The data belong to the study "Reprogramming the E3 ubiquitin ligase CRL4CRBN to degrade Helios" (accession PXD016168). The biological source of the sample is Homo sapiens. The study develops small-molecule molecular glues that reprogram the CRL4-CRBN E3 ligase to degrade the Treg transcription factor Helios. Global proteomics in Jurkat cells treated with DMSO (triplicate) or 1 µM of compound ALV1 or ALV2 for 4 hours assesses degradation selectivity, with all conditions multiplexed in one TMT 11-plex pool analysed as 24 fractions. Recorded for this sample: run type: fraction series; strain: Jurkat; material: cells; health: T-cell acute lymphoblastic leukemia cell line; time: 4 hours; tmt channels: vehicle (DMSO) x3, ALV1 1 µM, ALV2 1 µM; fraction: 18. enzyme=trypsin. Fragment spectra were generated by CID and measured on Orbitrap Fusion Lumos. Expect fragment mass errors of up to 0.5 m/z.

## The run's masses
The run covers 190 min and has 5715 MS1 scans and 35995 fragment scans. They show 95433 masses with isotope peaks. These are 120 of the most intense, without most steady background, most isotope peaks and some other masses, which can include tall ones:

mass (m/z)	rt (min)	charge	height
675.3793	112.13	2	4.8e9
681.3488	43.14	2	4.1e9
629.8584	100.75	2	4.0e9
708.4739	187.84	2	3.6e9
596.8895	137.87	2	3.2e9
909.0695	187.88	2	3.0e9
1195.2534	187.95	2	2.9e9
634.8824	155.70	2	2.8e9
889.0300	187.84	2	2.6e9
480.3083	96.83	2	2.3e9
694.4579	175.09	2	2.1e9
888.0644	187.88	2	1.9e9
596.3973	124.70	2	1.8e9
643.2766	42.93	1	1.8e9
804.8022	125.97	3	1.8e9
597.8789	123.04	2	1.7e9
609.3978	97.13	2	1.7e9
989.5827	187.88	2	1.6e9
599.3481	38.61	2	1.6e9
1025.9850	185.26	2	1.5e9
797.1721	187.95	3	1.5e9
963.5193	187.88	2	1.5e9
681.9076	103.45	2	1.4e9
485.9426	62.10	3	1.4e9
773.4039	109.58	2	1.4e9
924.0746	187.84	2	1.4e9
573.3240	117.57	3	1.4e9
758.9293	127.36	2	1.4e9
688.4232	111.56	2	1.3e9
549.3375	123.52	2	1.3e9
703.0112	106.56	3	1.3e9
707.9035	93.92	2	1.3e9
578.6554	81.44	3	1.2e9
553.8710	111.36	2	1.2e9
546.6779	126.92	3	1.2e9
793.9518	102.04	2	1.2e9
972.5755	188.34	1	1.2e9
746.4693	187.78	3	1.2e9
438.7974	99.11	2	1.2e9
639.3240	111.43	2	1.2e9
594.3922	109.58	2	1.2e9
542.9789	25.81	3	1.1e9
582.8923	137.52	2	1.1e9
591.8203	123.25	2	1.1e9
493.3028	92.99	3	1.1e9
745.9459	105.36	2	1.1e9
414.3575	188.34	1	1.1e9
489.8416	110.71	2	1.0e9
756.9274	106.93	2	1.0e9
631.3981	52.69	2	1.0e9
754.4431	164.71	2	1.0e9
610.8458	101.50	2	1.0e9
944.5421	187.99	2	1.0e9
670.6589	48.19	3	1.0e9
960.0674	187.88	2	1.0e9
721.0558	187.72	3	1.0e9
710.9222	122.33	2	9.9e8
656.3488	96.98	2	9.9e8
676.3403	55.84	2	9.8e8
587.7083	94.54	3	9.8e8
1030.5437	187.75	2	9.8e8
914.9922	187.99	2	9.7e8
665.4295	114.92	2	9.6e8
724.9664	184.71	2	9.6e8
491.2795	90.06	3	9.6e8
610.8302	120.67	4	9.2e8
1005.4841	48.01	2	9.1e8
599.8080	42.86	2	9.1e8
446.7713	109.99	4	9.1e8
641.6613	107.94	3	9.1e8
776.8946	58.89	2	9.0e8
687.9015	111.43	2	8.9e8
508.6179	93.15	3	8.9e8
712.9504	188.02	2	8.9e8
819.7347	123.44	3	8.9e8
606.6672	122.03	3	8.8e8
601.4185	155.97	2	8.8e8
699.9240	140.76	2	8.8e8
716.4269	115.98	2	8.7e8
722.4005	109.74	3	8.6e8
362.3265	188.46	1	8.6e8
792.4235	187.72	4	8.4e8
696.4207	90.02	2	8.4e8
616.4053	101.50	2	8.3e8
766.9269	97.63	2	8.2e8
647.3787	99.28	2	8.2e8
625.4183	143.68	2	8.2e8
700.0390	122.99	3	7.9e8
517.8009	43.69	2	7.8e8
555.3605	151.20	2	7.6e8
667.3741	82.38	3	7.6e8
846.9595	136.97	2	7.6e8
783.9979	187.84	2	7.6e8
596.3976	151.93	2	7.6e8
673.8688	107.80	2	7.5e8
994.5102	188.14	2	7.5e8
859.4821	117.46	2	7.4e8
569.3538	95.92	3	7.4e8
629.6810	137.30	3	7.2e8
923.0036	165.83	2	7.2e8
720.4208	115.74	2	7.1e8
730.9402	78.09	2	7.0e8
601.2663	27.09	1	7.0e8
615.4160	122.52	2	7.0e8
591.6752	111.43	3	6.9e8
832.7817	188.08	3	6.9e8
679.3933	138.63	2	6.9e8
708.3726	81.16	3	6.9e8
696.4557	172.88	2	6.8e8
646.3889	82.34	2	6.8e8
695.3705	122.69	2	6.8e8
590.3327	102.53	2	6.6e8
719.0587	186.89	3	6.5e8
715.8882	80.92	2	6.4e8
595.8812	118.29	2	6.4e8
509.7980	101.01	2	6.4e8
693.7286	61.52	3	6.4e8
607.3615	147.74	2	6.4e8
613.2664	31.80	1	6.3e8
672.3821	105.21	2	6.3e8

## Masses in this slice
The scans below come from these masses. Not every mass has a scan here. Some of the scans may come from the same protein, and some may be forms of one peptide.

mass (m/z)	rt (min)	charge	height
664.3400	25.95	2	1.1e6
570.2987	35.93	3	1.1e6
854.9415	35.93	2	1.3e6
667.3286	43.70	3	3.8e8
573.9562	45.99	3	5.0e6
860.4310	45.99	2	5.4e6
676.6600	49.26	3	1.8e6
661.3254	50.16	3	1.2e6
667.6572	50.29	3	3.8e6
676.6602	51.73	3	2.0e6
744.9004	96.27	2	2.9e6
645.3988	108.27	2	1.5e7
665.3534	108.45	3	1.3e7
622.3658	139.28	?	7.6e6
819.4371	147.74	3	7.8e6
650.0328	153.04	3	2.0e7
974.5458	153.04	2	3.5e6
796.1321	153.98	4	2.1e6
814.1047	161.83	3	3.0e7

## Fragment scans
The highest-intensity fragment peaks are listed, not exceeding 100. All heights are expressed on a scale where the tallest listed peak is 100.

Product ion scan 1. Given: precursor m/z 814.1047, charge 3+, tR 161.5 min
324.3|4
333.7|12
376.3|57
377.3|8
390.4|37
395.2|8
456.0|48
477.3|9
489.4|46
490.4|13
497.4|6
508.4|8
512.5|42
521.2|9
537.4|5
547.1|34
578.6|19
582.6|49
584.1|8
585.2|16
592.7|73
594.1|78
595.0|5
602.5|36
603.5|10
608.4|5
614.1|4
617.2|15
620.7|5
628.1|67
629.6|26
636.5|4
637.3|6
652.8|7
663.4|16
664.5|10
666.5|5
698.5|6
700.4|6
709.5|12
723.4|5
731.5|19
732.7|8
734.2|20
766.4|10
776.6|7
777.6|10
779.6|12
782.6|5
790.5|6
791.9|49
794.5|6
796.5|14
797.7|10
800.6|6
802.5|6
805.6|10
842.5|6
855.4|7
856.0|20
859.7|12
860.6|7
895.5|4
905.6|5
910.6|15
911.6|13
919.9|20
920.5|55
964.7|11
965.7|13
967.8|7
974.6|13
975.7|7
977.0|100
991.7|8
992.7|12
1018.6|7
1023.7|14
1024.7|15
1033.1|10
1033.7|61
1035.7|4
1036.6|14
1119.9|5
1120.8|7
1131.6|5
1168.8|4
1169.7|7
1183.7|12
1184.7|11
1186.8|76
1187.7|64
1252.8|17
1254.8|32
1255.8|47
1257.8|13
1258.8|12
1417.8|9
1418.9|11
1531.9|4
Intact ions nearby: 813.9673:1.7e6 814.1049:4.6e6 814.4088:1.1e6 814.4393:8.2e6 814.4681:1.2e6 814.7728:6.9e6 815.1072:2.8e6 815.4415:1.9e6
Proposed peptide: (+229.16)-LGHELMLC(+57.02)APDDQELLK(+229.16) (0.99)
Ion assignments: b4(2+) = 333.7, y1 = 376.3, y1 13C = 377.3, b5(2+) = 390.4, b6(2+) = 456.0, y2 = 489.4, y2 13C = 490.4, b7(2+) = 512.5, b3 = 537.4, b8(2+) = 592.7, y8(2+) = 594.1, y3 = 602.5, y3 13C = 603.5, b9(2+) = 628.1, y9(2+) = 629.6, b4 = 666.5, y10(2+) = 709.5, y4 = 731.5, y4 13C = 732.7, b11(2+) = 734.2, b5 = 779.6, b12-H2O(2+) = 782.6, y5-NH3 = 842.5, y5 = 859.7, y5 13C = 860.6, b6 = 910.6, b14(2+) = 919.9, y6 = 974.6, y6 13C = 975.7, b7 = 1023.7, b16(2+) = 1033.1, y8-H2O = 1168.8, y8-NH3 = 1169.7, b8 = 1183.7, b8 13C = 1184.7, y8 = 1186.8, y8 13C = 1187.7, b9 = 1254.8, y9 = 1257.8, y9 13C = 1258.8, y10 = 1417.8

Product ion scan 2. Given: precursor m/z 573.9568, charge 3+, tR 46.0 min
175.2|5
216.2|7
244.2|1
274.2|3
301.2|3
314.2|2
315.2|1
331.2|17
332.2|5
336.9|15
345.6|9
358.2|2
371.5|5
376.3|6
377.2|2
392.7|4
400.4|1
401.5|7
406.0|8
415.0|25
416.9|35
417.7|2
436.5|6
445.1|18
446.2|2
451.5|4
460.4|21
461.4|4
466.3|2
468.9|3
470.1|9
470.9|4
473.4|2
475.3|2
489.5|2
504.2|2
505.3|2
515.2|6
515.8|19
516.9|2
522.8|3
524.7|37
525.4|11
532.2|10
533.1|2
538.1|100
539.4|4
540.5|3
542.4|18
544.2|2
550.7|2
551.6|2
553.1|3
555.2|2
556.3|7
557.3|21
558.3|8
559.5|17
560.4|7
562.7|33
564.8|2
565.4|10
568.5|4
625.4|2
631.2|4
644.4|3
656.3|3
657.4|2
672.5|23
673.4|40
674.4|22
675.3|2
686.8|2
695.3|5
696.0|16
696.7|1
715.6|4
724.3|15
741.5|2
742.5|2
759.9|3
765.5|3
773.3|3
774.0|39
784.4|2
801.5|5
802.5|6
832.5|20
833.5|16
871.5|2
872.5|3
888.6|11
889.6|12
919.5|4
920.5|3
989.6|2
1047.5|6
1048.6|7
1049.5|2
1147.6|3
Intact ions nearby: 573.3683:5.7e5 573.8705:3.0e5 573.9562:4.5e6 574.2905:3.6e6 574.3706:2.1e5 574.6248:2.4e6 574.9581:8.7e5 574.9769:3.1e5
Proposed peptide: (+229.16)-AEELC(+57.02)SQVNEGVR (0.99)
Ion assignments: y1 = 175.2, y2 = 274.2, b1 = 301.2, y3 = 331.2, y7(2+) = 401.5, b5(2+) = 416.9, y8(2+) = 445.1, y4 or b6(2+) = 460.4, b7(2+) or y9(2+) = 524.7, y5-H2O = 556.3, y5-NH3 = 557.3, y5-NH3 13C = 558.3, b3 = 559.5, b3 13C = 560.4, b4 = 672.5, y6 = 673.4, y6 13C = 674.4, b11(2+) = 724.3, y7 = 801.5, b5 = 832.5, y8 = 888.6, b6 = 919.5, b7 = 1047.5, y9 = 1048.6, y9 13C = 1049.5

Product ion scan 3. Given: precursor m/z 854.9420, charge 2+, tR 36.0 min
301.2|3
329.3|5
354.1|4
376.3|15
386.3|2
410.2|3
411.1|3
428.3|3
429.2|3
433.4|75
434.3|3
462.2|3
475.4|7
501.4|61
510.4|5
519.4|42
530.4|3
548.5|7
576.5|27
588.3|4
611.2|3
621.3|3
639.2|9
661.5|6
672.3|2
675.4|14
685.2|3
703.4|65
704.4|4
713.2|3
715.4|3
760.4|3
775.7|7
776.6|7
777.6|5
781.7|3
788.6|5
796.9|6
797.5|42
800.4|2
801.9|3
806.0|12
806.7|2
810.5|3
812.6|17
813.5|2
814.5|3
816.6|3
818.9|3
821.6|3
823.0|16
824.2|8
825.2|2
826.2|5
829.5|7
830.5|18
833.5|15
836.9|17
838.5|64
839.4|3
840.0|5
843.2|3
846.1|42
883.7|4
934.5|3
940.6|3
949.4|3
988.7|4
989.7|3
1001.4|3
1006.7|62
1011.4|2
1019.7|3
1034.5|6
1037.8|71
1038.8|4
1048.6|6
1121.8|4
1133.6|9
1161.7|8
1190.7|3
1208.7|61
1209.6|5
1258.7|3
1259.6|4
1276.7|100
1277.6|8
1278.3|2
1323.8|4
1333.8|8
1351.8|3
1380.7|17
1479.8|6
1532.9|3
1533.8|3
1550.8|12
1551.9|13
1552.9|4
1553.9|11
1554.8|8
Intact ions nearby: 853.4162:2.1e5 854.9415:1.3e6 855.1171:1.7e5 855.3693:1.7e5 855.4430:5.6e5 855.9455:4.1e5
Proposed peptide: (+229.16)-VGDSDGSSNLDGK(+229.16) (0.99)
Ion assignments: a1 = 301.2, b1 = 329.3, y1 = 376.3, b2 = 386.3, y2 = 433.4, y2 13C = 434.3, b3 = 501.4, y3-H2O = 530.4, y3 = 548.5, b4 = 588.3, y4 = 661.5, a5 = 675.4, b5 = 703.4, b5 13C = 704.4, b6 = 760.4, b7-H2O = 829.5, b7-NH3 = 830.5, precursor-H2O(2+) = 846.1, b8 = 934.5, y8-H2O = 988.7, y8 = 1006.7, b9 = 1048.6, a10 = 1133.6, b10 = 1161.7, y10-H2O = 1190.7, y10 = 1208.7, y10 13C = 1209.6, b11-H2O = 1258.7, b11-NH3 = 1259.6, b11 = 1276.7, b11 13C = 1277.6, y11 = 1323.8, b12 = 1333.8, y12 = 1380.7

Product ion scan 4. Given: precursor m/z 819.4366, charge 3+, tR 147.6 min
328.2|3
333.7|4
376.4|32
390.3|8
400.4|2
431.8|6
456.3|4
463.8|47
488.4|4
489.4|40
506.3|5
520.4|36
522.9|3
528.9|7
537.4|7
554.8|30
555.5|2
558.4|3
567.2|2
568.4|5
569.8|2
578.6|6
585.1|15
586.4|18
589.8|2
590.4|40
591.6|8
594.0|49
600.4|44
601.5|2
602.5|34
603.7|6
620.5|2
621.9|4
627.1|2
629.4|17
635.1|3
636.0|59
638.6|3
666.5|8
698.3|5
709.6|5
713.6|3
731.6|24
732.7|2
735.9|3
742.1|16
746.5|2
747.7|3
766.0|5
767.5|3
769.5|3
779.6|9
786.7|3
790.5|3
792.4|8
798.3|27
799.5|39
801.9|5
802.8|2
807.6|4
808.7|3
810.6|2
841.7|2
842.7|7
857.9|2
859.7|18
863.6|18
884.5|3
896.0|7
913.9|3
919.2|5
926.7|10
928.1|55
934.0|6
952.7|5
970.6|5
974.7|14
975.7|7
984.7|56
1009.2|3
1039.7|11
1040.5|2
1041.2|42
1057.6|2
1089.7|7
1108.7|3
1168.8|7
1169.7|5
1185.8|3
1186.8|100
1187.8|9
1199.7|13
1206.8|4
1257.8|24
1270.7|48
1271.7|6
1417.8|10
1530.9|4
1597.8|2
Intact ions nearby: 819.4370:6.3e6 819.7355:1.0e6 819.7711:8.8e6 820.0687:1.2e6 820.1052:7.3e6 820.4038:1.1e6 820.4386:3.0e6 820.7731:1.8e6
Relative to scan 1, this peptide measures about 16.00 Da heavier. The peaks in common include scan 1's y5, y6, y8, y8(2+), y9, y9(2+), y10 and y10(2+). Moved by the same mass, divided by the ion's charge: that scan's b6 to 926.7, b6(2+) to 463.8, b7 to 1039.7, b7(2+) to 520.4, b8 to 1199.7.
Proposed peptide: (+229.16)-LGHELM(+15.99)LC(+57.02)APDDQELLK(+229.16) (0.99)
Ion assignments: y1 = 376.4, b5(2+) = 390.3, b2 = 400.4, b6(2+) = 463.8, y2 = 489.4, b7(2+) = 520.4, b3 = 537.4, y8-H2O(2+) = 585.1, y8(2+) = 594.0, b8(2+) = 600.4, y3 = 602.5, y9(2+) = 629.4, b9(2+) = 636.0, b4 = 666.5, y10(2+) = 709.6, y4-H2O = 713.6, y4 = 731.6, y4 13C = 732.7, b11(2+) = 742.1, y11(2+) = 766.0, b5 = 779.6, b12(2+) = 799.5, y5-H2O = 841.7, y5 = 859.7, b13(2+) = 863.6, y13(2+) = 896.0, b6 = 926.7, b14(2+) = 928.1, y6 = 974.7, y6 13C = 975.7, b15(2+) = 984.7, b7 = 1039.7, b7 13C = 1040.5, b16(2+) = 1041.2, y16(2+) = 1057.6, y7 = 1089.7, y8-H2O = 1168.8, y8 = 1186.8, y8 13C = 1187.8, b8 = 1199.7, y9 = 1257.8, b9 = 1270.7, b9 13C = 1271.7, y10 = 1417.8, y11 = 1530.9, b12 = 1597.8

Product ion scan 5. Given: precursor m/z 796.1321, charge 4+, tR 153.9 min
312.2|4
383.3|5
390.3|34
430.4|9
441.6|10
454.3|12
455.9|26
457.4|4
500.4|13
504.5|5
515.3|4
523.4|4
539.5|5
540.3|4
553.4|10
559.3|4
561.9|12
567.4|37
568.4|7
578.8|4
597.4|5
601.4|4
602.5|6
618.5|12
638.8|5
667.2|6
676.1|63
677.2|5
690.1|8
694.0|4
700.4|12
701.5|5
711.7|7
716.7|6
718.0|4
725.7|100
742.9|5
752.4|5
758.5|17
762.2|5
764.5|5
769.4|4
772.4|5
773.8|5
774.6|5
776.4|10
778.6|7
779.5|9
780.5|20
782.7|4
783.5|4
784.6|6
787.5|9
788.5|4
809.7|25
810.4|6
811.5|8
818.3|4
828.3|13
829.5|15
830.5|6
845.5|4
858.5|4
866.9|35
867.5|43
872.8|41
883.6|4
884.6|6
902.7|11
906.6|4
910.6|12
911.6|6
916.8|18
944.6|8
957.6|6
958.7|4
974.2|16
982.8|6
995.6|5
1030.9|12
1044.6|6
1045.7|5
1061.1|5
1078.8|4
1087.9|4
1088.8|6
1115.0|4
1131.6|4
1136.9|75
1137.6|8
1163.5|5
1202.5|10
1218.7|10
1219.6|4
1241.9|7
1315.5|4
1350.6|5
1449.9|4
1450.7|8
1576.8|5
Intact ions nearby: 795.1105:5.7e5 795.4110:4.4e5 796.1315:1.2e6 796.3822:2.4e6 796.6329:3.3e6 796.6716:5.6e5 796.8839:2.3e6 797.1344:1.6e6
Proposed peptide: (+229.16)-SIHPDMPDLDVPAWC(+57.02)SSSQEFVAAHR (0.99)
Ion assignments: y2 = 312.2, y3 = 383.3, b5(2+) = 390.3, b2 = 430.4, y4 = 454.3, b6(2+) = 455.9, a3 = 539.5, y5 = 553.4, b8(2+) = 561.9, b3 = 567.4, b3 13C = 568.4, b9(2+) = 618.5, b10(2+) = 676.1, y6 = 700.4, y6 13C = 701.5, b11(2+) = 725.7, y20(3+) = 758.5, b5 = 779.5, b13(2+) = 809.7, y7-H2O = 811.5, y7 = 829.5, y7 13C = 830.5, y15(2+) = 866.9, y23(3+) = 872.8, b14(2+) = 902.7, b6 = 910.6, b6 13C = 911.6, y16(2+) = 916.8, y8 = 957.6, y8 13C = 958.7, y17(2+) = 974.2, y18(2+) = 1030.9, y9 = 1044.6, y10 = 1131.6, y20(2+) = 1136.9, y21(2+) = 1202.5, y11 = 1218.7, y11 13C = 1219.6, b10 = 1350.6, b11 = 1449.9

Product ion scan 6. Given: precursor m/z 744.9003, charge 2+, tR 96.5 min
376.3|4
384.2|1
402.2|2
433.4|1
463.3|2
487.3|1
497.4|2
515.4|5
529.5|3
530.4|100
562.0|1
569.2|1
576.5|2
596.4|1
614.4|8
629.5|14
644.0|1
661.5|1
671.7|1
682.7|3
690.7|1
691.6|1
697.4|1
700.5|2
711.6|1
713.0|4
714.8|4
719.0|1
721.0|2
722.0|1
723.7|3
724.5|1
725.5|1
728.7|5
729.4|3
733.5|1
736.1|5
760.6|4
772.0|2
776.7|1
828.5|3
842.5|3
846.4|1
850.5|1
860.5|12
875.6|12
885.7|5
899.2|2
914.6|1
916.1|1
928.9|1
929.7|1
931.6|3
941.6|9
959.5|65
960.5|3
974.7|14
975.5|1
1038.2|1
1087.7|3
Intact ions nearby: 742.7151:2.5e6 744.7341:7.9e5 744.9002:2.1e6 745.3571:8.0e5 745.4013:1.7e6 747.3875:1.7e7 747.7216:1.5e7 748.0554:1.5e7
Proposed peptide: no reliable match

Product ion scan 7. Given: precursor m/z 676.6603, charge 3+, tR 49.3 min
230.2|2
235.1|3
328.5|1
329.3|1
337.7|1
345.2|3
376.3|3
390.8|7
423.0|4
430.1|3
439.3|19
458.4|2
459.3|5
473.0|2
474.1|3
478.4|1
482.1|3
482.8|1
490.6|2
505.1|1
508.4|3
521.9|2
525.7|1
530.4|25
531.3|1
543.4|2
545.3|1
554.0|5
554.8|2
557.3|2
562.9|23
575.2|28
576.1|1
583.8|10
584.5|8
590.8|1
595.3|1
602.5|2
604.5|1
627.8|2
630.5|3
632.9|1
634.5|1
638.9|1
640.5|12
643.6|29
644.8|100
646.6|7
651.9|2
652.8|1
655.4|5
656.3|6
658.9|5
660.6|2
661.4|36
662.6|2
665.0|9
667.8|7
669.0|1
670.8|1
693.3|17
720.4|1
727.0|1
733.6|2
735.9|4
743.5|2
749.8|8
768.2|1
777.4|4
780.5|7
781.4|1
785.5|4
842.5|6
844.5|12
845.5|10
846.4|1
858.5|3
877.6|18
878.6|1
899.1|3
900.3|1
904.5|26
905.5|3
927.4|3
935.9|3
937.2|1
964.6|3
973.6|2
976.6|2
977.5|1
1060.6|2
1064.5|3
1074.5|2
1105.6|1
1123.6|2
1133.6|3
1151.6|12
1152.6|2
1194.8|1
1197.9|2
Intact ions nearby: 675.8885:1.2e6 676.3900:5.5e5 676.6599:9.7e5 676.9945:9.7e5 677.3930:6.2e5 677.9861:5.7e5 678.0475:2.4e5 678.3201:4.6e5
Proposed peptide: (+229.16)-DETVS(+27.99)DC(+57.02)SPHIANIGR (0.75)
Ion assignments: y7(2+) = 390.8, y8(2+) = 439.3, y4 = 459.3, y5 = 530.4, y5 13C = 531.3, y10-H2O(2+) = 554.0, y10(2+) = 562.9, y6 = 643.6, b4-H2O = 656.3, b10(2+) = 693.3, b11(2+) = 749.8, y7 = 780.5, y7 13C = 781.4, b12(2+) = 785.5, y8 = 877.6, y8 13C = 878.6, b14(2+) = 899.1, b6 = 904.5, b6 13C = 905.5, y9 = 964.6, b7 = 1064.5, b8-H2O = 1133.6, b8 = 1151.6, b8 13C = 1152.6

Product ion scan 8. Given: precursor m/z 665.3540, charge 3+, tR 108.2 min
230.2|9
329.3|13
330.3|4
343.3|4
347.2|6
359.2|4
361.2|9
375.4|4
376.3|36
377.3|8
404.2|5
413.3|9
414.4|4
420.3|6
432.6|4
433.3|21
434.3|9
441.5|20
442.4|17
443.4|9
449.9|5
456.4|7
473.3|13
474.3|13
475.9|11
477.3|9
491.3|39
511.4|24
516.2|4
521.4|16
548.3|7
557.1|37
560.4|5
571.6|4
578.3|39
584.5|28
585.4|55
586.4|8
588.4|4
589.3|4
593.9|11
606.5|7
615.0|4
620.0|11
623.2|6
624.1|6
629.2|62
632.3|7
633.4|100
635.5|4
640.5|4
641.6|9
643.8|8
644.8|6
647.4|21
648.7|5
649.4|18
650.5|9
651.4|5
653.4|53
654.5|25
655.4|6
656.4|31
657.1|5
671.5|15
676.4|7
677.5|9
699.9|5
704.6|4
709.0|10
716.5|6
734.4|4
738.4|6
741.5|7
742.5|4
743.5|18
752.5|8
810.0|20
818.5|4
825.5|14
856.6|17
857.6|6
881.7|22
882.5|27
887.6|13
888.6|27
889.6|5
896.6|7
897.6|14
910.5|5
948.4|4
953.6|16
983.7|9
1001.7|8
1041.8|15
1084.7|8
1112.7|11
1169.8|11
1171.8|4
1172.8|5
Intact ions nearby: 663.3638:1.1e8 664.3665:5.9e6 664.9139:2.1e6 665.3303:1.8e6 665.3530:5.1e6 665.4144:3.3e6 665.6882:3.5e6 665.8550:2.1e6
Proposed peptide: (+229.16)-LLQSPLC(+57.02)AGC(+57.02)SSDK(+229.16) (0.99)
Ion assignments: b1 = 343.3, y1 = 376.3, y1 13C = 377.3, y5(2+) = 413.3, b2 = 456.4, y7(2+) = 477.3, y2 = 491.3, b7(2+) = 521.4, b8(2+) = 557.1, y3-H2O = 560.4, y3 = 578.3, b3 = 584.5, b9(2+) = 585.4, y4-H2O = 647.4, b4-H2O or y10-H2O(2+) = 653.4, b10-H2O(2+) = 656.4, b4 = 671.5, b11(2+) = 709.0, b12-H2O(2+) = 743.5, b12(2+) = 752.5, b13(2+) = 810.0, y5 = 825.5, b6 = 881.7, y6 = 882.5, y7 = 953.6, b7 = 1041.8, b8 = 1112.7, b9 = 1169.8

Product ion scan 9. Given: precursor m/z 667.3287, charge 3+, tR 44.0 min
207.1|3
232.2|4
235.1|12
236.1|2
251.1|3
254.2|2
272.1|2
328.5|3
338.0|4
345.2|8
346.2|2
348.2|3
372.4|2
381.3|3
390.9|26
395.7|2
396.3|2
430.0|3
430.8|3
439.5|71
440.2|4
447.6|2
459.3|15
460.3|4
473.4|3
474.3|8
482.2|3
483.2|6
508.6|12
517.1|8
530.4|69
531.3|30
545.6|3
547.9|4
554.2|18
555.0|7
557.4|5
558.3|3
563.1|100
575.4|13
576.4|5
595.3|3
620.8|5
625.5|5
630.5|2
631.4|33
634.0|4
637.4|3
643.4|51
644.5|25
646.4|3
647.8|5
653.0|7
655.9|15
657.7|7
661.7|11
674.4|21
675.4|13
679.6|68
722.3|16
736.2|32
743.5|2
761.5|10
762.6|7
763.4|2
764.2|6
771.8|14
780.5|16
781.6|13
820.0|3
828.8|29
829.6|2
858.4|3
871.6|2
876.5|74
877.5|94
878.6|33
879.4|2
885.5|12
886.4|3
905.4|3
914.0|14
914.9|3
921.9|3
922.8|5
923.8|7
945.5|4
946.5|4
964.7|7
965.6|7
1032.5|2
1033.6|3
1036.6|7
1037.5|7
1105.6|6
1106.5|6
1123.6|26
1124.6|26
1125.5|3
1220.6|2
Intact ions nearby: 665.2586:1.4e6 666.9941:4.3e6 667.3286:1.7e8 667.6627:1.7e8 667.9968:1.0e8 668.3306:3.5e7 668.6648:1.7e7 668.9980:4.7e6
Proposed peptide: (+229.16)-DETVSDC(+57.02)SPHIANIGR (0.99)
Ion assignments: y2 = 232.2, b1 or y3 = 345.2, y7(2+) = 390.9, y8(2+) = 439.5, y4 = 459.3, y4 13C = 460.3, b2 = 474.3, y5 = 530.4, y5 13C = 531.3, b3-H2O = 557.4, y10(2+) = 563.1, b3 = 575.4, b3 13C = 576.4, y6-H2O = 625.5, y6 = 643.4, y6 13C = 644.5, precursor-H2O(3+) = 661.7, b4 = 674.4, b10(2+) = 679.6, b11(2+) = 736.2, b5 = 761.5, b12(2+) = 771.8, y7 = 780.5, y15(2+) or b13(2+) = 828.8, b6-H2O = 858.4, b6 = 876.5, y8 = 877.5, y8 13C = 878.6, y9 = 964.7, b7 = 1036.6, b8 = 1123.6, b9 = 1220.6

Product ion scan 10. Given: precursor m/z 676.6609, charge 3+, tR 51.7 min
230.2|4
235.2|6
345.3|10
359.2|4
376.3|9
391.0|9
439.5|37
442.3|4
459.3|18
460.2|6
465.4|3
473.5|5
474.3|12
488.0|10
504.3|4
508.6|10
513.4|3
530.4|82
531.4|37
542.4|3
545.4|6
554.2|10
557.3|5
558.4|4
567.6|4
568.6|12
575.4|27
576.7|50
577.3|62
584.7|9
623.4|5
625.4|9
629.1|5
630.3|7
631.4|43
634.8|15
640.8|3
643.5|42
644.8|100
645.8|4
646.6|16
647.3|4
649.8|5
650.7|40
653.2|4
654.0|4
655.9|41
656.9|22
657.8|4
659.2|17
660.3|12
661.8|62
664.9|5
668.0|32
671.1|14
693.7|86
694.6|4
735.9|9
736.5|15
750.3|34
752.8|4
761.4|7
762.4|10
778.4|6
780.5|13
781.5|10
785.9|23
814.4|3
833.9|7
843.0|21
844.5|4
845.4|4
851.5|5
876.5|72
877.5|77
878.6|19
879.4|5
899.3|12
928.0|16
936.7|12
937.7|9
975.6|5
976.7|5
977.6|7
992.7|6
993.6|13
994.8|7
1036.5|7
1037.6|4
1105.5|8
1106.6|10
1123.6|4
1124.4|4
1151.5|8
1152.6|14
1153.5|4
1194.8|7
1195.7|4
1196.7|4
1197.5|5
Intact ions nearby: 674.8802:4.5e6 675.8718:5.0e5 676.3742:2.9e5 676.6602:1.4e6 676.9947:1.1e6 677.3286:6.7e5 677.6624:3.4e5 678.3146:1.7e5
Relative to scan 9, this peptide measures about 28.00 Da heavier. Recurring here: scan 9's b7, y4, y5, y6, y7, y7(2+), y8 and y8(2+). Shifted by that mass, divided by the ion's charge: scan 9's b8 to 1151.5, b10(2+) to 693.7, b11(2+) to 750.3.
Proposed peptide: (+229.16)-DETVSDC(+57.02)S(+27.99)PHIANIGR (0.90)
Ion assignments: y4(2+) = 230.2, y3 or b1 = 345.3, y7(2+) = 391.0, y8(2+) = 439.5, y4-NH3 = 442.3, y4 = 459.3, y4 13C = 460.2, b2 = 474.3, y9-H2O(2+) = 488.0, y5 = 530.4, y5 13C = 531.4, b3-H2O = 557.3, b3 = 575.4, y10(2+) or b8(2+) = 576.7, y6 = 643.5, precursor-H2O(3+) = 671.1, b10(2+) = 693.7, b11(2+) = 750.3, b5 = 761.4, y7-H2O = 762.4, y7 = 780.5, b6 = 876.5, y8 = 877.5, y8 13C = 878.6, b14(2+) = 899.3, y9-NH3 = 975.6, b7 = 1036.5, b7 13C = 1037.6, b8 = 1151.5, y10 = 1152.6, y10 13C = 1153.5

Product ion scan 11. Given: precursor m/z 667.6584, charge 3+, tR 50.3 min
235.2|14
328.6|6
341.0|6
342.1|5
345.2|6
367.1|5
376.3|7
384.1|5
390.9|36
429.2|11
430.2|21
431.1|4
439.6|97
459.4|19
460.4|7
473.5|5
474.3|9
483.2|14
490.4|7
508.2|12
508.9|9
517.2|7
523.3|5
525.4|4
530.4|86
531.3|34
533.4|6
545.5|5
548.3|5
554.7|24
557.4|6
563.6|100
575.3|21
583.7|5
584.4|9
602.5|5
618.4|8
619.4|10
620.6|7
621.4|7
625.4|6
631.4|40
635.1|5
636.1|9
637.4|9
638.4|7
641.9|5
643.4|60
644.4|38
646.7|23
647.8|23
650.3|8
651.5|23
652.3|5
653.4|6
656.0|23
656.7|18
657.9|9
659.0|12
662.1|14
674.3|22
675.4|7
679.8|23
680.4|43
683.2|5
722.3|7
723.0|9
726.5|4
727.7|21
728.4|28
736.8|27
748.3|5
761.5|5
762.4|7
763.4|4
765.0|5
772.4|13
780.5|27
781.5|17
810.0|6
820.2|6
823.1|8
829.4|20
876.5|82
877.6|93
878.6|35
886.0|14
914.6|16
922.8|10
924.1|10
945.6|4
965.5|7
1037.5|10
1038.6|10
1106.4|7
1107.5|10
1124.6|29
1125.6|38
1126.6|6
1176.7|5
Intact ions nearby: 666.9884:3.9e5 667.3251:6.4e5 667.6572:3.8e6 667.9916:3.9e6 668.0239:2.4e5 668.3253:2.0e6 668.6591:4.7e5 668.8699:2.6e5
Proposed peptide: no reliable match

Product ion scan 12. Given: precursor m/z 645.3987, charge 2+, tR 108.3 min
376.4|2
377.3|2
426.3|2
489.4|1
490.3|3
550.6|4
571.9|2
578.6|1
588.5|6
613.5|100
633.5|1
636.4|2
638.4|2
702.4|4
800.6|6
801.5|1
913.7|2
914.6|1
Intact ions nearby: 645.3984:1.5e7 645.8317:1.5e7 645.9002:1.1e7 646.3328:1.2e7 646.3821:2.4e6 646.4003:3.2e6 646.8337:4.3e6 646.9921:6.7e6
Proposed peptide: (+229.16)-M(+15.99)LPDVLK(+229.16) (0.99)
Ion assignments: y1 = 376.4, y2 = 489.4, b2 = 490.3, y3 = 588.5, b4 = 702.4, y5 = 800.6, y6 = 913.7

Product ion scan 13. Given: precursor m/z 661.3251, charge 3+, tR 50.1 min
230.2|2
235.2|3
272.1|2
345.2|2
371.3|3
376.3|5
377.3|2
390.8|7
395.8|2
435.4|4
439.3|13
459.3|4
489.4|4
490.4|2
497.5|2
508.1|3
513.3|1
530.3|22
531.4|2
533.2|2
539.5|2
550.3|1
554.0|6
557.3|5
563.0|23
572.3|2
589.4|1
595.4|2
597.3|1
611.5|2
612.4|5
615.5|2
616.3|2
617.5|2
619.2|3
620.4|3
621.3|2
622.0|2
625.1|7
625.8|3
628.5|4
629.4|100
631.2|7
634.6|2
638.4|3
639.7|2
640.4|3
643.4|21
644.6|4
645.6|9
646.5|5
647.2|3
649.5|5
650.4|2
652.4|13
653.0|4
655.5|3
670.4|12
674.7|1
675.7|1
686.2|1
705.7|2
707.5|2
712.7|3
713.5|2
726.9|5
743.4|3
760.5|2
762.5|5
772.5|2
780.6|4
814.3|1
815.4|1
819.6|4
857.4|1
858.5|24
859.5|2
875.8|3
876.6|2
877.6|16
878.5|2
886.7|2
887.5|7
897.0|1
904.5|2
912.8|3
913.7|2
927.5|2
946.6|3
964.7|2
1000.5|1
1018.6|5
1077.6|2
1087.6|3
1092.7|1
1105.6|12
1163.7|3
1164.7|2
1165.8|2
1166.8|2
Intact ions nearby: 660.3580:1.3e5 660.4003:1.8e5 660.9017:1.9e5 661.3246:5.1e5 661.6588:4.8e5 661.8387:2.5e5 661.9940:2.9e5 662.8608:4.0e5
Proposed peptide: (+229.16)-D(-18.01)ETVSDC(+57.02)SPHIANIGR (0.45) or (+229.16)-DET(-18.01)VSDC(+57.02)SPHIANIGR (0.30) or (+229.16)-DE(-18.01)TVSDC(+57.02)SPHIANIGR (0.10)
The doubt is over which residue is modified.
Ion assignments, assuming the first: y3 = 345.2, y8(2+) = 439.3, y4 = 459.3, y5 = 530.3, y5 13C = 531.4, b3 = 557.3, y10(2+) = 563.0, y11(2+) = 620.4, b4-H2O = 638.4, y6 = 643.4, b10(2+) = 670.4, b5 = 743.4, y7 = 780.6, b6 = 858.5, b6 13C = 859.5, y8 = 877.6, y8 13C = 878.5, b15(2+) = 904.5, y9-H2O = 946.6, y9 = 964.7, b7 = 1018.6, b8-H2O = 1087.6, b8 = 1105.6

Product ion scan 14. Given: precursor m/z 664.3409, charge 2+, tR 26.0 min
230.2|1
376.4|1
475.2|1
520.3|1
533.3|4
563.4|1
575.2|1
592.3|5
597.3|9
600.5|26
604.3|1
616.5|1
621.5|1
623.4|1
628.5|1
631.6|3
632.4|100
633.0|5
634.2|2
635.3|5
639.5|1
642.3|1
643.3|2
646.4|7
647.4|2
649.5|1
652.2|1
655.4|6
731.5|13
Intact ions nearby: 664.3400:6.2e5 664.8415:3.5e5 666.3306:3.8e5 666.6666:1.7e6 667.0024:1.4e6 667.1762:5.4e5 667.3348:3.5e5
Proposed peptide: (+229.16)-SLSVDTSM(+15.99)SR (0.35)
Ion assignments: y5 = 597.3, precursor-H2O(2+) = 655.4, b5 = 731.5

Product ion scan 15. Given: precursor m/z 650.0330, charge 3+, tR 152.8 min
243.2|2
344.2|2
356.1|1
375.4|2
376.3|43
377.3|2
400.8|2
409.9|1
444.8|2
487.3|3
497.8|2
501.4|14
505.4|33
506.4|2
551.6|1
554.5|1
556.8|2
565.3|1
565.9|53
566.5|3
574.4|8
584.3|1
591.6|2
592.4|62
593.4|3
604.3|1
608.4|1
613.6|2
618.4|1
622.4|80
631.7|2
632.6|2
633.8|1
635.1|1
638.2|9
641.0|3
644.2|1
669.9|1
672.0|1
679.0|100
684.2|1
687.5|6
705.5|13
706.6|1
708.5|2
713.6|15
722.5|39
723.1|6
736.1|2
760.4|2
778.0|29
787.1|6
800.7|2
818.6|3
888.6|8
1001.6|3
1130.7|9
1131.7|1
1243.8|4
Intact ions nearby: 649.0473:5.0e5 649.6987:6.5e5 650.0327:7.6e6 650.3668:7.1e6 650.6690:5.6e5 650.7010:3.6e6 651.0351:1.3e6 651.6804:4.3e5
Proposed peptide: (+229.16)-LC(+57.02)QEQLELLSEK(+229.16) (0.99)
Ion assignments: y1 = 376.3, y1 13C = 377.3, y2-H2O = 487.3, b6(2+) = 501.4, y2 = 505.4, y2 13C = 506.4, b7(2+) = 565.9, y3-H2O = 574.4, y3 = 592.4, y3 13C = 593.4, b8(2+) = 622.4, b9(2+) = 679.0, y4-H2O = 687.5, y4 = 705.5, y4 13C = 706.6, b10-H2O(2+) = 713.6, b10(2+) = 722.5, b4 = 760.4, b11-H2O(2+) = 778.0, b11(2+) = 787.1, y5-H2O = 800.7, y5 = 818.6, b5 = 888.6, b6 = 1001.6, b7 = 1130.7, b7 13C = 1131.7, b8 = 1243.8

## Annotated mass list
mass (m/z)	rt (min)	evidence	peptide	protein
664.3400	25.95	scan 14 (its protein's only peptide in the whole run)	(+229.16)-SLSVDTSM(+15.99)SR (only a guess)	LEF1, if the peptide is right (rests on one peptide)
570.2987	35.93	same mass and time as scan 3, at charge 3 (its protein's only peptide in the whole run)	(+229.16)-VGDSDGSSNLDGK(+229.16)	GPATCH8 (rests on one peptide)
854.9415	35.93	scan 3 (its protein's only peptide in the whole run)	(+229.16)-VGDSDGSSNLDGK(+229.16)	GPATCH8 (rests on one peptide)
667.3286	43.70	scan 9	(+229.16)-DETVSDC(+57.02)SPHIANIGR	CAPZB
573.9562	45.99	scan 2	(+229.16)-AEELC(+57.02)SQVNEGVR	ITSN1 (or a close relative)
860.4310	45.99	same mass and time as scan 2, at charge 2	(+229.16)-AEELC(+57.02)SQVNEGVR	ITSN1 (or a close relative)
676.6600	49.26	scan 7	(+229.16)-DETVS(+27.99)DC(+57.02)SPHIANIGR (uncertain)	CAPZB, if the peptide is right
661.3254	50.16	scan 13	(+229.16)-D(-18.01)ETVSDC(+57.02)SPHIANIGR (site uncertain)	CAPZB
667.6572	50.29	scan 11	unassigned	-
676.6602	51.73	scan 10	(+229.16)-DETVSDC(+57.02)S(+27.99)PHIANIGR	CAPZB
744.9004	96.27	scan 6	unassigned	-
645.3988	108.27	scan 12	(+229.16)-M(+15.99)LPDVLK(+229.16)	CAAP1
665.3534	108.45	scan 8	(+229.16)-LLQSPLC(+57.02)AGC(+57.02)SSDK(+229.16)	ANAPC2
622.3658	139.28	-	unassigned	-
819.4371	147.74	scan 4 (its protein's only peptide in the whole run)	(+229.16)-LGHELM(+15.99)LC(+57.02)APDDQELLK(+229.16)	HAUS7 (rests on one peptide)
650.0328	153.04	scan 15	(+229.16)-LC(+57.02)QEQLELLSEK(+229.16)	CAAP1
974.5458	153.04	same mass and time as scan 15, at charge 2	(+229.16)-LC(+57.02)QEQLELLSEK(+229.16)	CAAP1
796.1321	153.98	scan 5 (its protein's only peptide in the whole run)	(+229.16)-SIHPDMPDLDVPAWC(+57.02)SSSQEFVAAHR	WDR81 (rests on one peptide)
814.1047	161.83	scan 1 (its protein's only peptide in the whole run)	(+229.16)-LGHELMLC(+57.02)APDDQELLK(+229.16)	HAUS7 (rests on one peptide)

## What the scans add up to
- Scans 12 and 15: 2 peptides of Caspase activity and apoptosis inhibitor 1 (CAAP1, Q9H8G2). These scans cover residues 162-168 and 178-189 of its 361 residues.